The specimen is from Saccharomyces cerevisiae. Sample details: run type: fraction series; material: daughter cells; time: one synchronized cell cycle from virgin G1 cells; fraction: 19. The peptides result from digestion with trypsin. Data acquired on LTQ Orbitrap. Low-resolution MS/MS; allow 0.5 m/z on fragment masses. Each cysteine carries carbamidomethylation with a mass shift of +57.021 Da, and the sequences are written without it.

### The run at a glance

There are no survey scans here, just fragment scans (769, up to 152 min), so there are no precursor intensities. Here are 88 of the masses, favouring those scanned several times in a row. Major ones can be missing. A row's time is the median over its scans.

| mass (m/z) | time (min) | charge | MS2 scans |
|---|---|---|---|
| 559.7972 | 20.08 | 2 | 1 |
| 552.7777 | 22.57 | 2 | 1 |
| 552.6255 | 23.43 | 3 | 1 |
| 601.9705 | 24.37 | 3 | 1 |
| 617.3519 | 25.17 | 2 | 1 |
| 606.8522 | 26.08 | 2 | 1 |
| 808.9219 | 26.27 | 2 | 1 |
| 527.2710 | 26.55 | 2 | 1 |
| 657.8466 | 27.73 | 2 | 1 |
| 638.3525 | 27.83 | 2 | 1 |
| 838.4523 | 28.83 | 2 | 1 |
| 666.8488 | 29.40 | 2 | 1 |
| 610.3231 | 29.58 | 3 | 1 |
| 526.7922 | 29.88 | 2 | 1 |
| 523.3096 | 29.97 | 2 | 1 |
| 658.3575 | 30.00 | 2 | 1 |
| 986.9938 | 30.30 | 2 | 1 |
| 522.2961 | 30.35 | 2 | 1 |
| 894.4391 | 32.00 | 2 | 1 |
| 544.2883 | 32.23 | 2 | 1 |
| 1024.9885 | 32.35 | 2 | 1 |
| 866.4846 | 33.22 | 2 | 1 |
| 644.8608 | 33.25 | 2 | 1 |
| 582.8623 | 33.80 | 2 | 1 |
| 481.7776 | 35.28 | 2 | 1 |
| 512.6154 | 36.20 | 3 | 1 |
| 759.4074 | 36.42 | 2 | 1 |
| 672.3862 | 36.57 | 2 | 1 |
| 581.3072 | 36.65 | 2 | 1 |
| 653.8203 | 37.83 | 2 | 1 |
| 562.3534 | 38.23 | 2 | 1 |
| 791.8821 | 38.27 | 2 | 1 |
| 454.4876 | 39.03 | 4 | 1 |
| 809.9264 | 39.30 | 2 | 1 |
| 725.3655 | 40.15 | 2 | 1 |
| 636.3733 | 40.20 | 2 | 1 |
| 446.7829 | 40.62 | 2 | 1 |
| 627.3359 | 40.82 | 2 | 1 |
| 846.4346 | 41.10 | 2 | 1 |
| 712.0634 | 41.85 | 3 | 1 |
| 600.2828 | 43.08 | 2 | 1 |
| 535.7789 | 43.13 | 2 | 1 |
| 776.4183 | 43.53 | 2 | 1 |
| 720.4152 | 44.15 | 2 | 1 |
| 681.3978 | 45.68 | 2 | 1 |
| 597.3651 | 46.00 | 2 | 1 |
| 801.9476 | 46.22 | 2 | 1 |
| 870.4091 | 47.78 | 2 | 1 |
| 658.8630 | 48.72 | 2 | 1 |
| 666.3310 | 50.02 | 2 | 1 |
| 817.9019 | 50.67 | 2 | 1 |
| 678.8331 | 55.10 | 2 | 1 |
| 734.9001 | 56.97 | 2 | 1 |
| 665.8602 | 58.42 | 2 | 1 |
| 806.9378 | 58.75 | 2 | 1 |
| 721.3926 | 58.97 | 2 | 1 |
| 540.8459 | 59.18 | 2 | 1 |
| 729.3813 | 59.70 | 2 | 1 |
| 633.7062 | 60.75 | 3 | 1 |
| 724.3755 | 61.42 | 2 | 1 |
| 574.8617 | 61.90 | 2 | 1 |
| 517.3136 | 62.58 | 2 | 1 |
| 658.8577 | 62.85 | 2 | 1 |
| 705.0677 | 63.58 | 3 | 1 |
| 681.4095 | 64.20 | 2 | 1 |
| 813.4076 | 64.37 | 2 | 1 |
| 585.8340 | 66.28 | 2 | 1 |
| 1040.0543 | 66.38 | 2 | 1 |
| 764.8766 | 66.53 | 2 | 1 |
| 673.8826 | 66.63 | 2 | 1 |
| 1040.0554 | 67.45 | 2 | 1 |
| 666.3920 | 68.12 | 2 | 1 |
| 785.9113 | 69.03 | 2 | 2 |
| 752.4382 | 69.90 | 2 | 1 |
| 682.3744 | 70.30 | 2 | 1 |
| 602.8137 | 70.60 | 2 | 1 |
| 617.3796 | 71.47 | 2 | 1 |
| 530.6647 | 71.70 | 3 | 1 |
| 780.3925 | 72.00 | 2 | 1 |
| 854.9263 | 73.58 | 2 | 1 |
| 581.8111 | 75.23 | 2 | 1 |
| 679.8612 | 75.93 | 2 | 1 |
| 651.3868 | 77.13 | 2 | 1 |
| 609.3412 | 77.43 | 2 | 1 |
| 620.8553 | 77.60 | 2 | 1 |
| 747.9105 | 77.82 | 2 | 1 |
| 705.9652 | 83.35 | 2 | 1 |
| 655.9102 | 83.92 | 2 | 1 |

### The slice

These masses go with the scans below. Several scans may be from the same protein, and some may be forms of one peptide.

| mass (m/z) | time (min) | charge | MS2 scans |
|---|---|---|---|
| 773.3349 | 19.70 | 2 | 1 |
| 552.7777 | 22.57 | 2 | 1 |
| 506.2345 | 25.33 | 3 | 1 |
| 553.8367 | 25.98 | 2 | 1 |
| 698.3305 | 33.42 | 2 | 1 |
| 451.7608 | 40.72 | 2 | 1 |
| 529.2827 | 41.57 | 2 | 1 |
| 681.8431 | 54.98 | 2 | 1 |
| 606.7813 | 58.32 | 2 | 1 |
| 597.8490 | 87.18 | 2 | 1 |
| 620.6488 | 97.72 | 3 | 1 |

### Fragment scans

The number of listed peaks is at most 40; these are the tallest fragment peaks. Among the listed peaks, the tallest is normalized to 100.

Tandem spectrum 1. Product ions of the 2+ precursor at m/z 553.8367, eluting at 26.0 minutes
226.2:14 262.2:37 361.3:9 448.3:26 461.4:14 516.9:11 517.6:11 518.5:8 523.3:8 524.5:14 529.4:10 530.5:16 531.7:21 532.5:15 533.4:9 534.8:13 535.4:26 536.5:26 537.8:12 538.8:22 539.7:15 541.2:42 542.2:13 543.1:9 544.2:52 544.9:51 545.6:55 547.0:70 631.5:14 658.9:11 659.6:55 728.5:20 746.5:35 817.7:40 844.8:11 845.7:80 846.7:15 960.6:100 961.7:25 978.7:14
Top hit: no reliable match

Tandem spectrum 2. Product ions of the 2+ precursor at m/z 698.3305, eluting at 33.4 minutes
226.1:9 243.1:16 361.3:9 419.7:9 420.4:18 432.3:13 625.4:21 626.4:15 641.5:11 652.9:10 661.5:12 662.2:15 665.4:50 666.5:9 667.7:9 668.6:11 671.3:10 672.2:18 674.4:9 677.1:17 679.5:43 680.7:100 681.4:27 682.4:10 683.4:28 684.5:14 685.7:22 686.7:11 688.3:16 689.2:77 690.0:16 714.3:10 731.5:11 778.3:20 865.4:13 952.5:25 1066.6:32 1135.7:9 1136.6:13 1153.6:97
Top hit: NQSNSSISSAWSK
Confidence in the match: confident, 99%
Explained peaks: y11 = 1153.6, precursor-H2O(2+) = 689.2, y6 = 665.4, y10 = 1066.6, y9 = 952.5, y7 = 778.3, y3 = 420.4, b2 = 243.1, y11-NH3 = 1136.6, y8 = 865.4, y12(2+) = 641.5, b7 = 731.5, b7-NH3 = 714.3, y6 M+1 = 666.5, b2-NH3 = 226.1

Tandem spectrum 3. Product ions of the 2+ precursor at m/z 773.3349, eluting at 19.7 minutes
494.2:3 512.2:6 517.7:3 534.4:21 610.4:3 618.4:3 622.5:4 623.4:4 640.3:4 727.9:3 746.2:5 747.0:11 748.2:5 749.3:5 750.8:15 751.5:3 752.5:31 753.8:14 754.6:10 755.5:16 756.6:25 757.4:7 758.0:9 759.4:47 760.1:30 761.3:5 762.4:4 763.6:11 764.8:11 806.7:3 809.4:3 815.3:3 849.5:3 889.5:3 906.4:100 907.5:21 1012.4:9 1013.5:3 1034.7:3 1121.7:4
Top hit: FYNSKPCDACQR
Confidence in the match: confident, 99%
Explained peaks: y7 = 906.4, y7 M+1 = 907.5, y4 = 534.4, b8 = 1012.4, b4 = 512.2, b5 = 640.3, b5-NH3 = 623.4, b8 M+1 = 1013.5, b4-H2O = 494.2, y6 = 809.4, y10(2+) = 618.4

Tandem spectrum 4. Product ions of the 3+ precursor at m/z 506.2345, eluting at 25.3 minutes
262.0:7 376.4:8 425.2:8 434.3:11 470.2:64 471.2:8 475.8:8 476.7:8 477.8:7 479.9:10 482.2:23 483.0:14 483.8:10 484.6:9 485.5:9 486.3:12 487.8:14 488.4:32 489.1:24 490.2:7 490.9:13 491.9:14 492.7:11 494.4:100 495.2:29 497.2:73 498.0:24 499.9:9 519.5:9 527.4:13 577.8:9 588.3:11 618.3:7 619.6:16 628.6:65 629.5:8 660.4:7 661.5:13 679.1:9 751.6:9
Top hit: CTTTSSQYYIHR
Confidence in the match: confident, 99%
Explained peaks: y10(2+) = 628.6, y8(2+) = 527.4, y4 = 588.3, y9(2+) = 577.8, y11(2+) = 679.1, y3 = 425.2, y5(2+) = 376.4, b2 = 262.0

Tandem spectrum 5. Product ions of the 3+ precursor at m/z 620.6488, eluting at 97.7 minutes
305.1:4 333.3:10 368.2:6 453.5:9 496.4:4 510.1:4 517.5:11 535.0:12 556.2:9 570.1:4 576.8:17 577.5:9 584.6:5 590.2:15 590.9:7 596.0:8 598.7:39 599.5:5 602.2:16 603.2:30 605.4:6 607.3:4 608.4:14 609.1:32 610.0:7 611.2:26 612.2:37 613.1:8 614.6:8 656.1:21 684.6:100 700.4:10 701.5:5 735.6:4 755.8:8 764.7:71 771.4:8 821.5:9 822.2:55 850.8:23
Top hit: no confident match

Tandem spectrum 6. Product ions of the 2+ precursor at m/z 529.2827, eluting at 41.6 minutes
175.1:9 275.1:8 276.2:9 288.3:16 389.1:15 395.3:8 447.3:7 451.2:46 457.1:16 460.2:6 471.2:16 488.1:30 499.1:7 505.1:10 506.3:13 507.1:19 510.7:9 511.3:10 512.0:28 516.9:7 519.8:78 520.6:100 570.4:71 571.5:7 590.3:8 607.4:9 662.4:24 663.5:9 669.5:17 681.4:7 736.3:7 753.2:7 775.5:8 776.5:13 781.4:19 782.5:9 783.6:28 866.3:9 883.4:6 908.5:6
Top hit: CNNVLYIR(+6)
Confidence in the match: confident, 99%
Explained peaks: precursor-H2O(2+) = 520.6, y4 = 570.4, b4 = 488.1, y6 = 783.6, y5 = 669.5, y3 = 457.1, b4-NH3 = 471.2, b3 = 389.1, y2-H2O = 276.2, b2 = 275.1, y4 M+1 = 571.5, a6 = 736.3, a4 = 460.2

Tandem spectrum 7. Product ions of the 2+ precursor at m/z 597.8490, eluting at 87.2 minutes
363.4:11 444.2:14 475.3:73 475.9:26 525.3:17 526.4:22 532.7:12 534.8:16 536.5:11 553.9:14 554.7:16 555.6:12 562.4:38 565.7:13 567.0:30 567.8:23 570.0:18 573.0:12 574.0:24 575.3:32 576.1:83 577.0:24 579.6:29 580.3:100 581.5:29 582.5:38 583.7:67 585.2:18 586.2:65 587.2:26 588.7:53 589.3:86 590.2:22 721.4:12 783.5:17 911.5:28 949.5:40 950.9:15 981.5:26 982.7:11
Top hit: NVFLLGFVSAK
Confidence in the match: probable, 90%
Explained peaks: precursor-H2O(2+) = 588.7, y9 = 981.5, y7 = 721.4, y9 M+1 = 982.7

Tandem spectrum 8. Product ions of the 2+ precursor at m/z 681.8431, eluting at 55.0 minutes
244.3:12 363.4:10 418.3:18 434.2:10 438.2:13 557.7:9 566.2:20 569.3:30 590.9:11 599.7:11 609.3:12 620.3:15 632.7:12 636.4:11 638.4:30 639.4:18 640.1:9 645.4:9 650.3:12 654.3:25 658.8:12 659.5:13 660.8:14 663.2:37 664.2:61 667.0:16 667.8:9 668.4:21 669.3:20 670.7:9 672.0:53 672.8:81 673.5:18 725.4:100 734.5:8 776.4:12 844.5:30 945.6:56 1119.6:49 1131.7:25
Top hit: CAWTLGVMGHPK(+6)
Confidence in the match: possible, 50%
Alternatives: another sequence or form - possible, 50%
Explained peaks: precursor-H2O(2+) = 672.8, y9 = 945.6, y8 = 844.5, y10 = 1131.7, b3 = 418.3

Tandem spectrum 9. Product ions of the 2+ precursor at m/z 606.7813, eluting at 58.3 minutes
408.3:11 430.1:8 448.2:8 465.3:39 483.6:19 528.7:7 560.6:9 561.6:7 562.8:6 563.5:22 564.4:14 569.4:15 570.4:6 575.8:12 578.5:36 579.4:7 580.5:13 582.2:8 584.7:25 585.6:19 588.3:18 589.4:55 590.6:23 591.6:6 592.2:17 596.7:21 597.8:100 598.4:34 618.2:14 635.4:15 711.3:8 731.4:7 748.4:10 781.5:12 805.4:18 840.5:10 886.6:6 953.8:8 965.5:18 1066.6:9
Top hit: CSCNILGNFK
Confidence in the match: confident, 99%
Explained peaks: precursor-H2O(2+) = 597.8, y4 = 465.3, y5 = 578.5, y8(2+) = 483.6, y8 = 965.5, b7 = 805.4, b5 = 635.4, b5-NH3 = 618.2, y3 or b3 = 408.3, b6 = 748.4, b9 = 1066.6, y4-NH3 = 448.2, b6-NH3 = 731.4, y5 M+1 = 579.4

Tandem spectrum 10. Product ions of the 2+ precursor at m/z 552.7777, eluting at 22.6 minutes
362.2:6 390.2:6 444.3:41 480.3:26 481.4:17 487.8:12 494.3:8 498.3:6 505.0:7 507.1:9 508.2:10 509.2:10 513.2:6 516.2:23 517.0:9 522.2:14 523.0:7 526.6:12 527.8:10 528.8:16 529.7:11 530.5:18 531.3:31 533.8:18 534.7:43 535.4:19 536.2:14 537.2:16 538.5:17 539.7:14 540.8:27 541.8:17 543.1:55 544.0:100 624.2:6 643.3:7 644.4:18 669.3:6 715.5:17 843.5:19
Top hit: CTQAYLNTK(+6)
Confidence in the match: confident, 98%
Explained peaks: precursor-H2O(2+) = 544.0, b4-NH3 = 444.3, y7 = 843.5, y5 = 644.4, y6 = 715.5, b5 = 624.2, a3 = 362.2, b3 = 390.2

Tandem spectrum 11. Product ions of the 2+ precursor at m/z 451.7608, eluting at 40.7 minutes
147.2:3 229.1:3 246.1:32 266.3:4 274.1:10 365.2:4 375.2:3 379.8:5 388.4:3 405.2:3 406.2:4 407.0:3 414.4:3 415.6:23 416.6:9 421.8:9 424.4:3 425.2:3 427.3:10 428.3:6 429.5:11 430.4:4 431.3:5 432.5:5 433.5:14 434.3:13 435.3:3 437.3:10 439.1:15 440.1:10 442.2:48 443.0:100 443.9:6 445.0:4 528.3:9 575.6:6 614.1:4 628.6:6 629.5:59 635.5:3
Top hit: CITYVLK(+6)
Confidence in the match: probable, 90%
Explained peaks: precursor-H2O(2+) = 443.0, y5 = 629.5, a2 = 246.1, b2 = 274.1, y4 = 528.3, y3 = 365.2, y2 = 266.3, b3 = 375.2

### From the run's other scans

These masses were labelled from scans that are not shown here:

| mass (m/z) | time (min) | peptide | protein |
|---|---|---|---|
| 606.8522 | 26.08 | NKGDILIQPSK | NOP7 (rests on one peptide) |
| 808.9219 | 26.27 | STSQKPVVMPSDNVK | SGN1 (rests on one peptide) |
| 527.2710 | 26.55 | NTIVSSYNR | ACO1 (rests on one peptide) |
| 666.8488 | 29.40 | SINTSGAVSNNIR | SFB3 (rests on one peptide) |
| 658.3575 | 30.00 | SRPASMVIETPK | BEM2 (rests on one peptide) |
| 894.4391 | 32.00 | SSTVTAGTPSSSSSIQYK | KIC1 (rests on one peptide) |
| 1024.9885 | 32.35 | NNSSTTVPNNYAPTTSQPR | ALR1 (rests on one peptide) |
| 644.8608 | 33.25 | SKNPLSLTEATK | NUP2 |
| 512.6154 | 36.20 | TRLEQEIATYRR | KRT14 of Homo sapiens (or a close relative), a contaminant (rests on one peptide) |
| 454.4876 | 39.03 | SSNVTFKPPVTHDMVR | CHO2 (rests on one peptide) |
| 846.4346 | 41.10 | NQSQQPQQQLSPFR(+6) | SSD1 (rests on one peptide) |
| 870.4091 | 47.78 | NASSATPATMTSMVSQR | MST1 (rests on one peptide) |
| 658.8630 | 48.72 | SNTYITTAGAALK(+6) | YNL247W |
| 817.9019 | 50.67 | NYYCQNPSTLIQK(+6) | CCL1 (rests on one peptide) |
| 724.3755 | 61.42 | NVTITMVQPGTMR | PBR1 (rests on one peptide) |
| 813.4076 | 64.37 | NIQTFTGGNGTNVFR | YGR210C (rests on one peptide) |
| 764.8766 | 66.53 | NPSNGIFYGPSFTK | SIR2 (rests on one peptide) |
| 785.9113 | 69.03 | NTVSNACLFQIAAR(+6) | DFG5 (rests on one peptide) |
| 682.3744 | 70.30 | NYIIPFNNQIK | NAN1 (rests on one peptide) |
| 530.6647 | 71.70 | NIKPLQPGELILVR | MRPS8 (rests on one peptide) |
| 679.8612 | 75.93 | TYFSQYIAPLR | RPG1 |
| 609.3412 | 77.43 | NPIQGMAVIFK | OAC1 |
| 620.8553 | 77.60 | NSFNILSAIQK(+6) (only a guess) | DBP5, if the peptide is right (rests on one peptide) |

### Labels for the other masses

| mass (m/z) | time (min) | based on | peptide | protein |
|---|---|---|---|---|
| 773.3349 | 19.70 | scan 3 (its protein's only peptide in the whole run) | FYNSKPCDACQR | BDH1 (rests on one peptide) |
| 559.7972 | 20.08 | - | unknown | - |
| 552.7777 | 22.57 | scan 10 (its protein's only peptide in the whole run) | CTQAYLNTK(+6) | NOC2 (rests on one peptide) |
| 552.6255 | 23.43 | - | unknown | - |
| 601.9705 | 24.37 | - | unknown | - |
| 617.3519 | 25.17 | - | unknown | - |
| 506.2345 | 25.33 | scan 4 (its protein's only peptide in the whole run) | CTTTSSQYYIHR | MID1 (rests on one peptide) |
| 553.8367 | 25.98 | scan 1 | unknown | - |
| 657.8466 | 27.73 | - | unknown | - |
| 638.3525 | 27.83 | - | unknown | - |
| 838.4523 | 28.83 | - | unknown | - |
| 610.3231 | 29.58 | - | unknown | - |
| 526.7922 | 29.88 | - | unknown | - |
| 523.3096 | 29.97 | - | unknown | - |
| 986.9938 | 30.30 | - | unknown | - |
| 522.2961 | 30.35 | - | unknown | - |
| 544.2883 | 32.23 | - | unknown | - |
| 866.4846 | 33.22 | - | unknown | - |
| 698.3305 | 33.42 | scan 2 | NQSNSSISSAWSK | YEL043W |
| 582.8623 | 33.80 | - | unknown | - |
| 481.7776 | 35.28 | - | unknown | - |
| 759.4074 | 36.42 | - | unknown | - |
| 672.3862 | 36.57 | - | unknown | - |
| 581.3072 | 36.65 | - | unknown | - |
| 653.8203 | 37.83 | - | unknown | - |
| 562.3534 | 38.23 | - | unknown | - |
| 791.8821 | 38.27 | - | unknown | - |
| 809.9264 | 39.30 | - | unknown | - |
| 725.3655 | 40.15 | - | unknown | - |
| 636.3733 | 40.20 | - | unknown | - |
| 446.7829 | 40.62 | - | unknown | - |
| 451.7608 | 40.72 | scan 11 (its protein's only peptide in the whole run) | CITYVLK(+6) | COG8 (rests on one peptide) |
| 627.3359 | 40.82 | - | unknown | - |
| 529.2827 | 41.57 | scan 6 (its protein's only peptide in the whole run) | CNNVLYIR(+6) | SMX3 (rests on one peptide) |
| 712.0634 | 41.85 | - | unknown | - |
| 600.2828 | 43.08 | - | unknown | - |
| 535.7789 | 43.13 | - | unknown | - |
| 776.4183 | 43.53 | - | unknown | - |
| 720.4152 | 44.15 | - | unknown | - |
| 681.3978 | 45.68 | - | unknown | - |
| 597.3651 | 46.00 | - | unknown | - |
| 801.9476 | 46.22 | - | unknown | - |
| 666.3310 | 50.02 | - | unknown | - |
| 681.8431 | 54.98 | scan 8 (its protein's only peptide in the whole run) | CAWTLGVMGHPK(+6) (uncertain) | TUM1, if the peptide is right (rests on one peptide) |
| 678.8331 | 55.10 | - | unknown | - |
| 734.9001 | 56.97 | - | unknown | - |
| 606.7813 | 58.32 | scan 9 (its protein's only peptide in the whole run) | CSCNILGNFK | YOR289W (rests on one peptide) |
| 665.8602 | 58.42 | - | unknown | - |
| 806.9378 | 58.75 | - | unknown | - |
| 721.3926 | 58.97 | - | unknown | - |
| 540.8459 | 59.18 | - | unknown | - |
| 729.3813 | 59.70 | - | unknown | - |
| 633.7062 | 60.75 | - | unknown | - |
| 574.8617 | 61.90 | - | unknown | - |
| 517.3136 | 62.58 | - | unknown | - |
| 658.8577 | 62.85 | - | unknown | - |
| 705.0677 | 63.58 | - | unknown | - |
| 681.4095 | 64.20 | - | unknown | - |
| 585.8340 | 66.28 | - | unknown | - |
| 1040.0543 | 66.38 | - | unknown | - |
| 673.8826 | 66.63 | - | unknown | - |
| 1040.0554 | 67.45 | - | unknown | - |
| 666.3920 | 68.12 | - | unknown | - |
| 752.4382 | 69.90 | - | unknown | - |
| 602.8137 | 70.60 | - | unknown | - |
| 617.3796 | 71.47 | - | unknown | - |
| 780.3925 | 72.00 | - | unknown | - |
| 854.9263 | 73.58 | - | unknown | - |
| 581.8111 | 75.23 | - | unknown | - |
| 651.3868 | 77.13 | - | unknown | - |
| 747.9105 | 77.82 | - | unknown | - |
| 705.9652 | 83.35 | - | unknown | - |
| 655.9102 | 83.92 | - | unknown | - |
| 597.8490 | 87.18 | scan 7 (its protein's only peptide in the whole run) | NVFLLGFVSAK | NAM7 (rests on one peptide) |
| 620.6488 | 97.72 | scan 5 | unknown | - |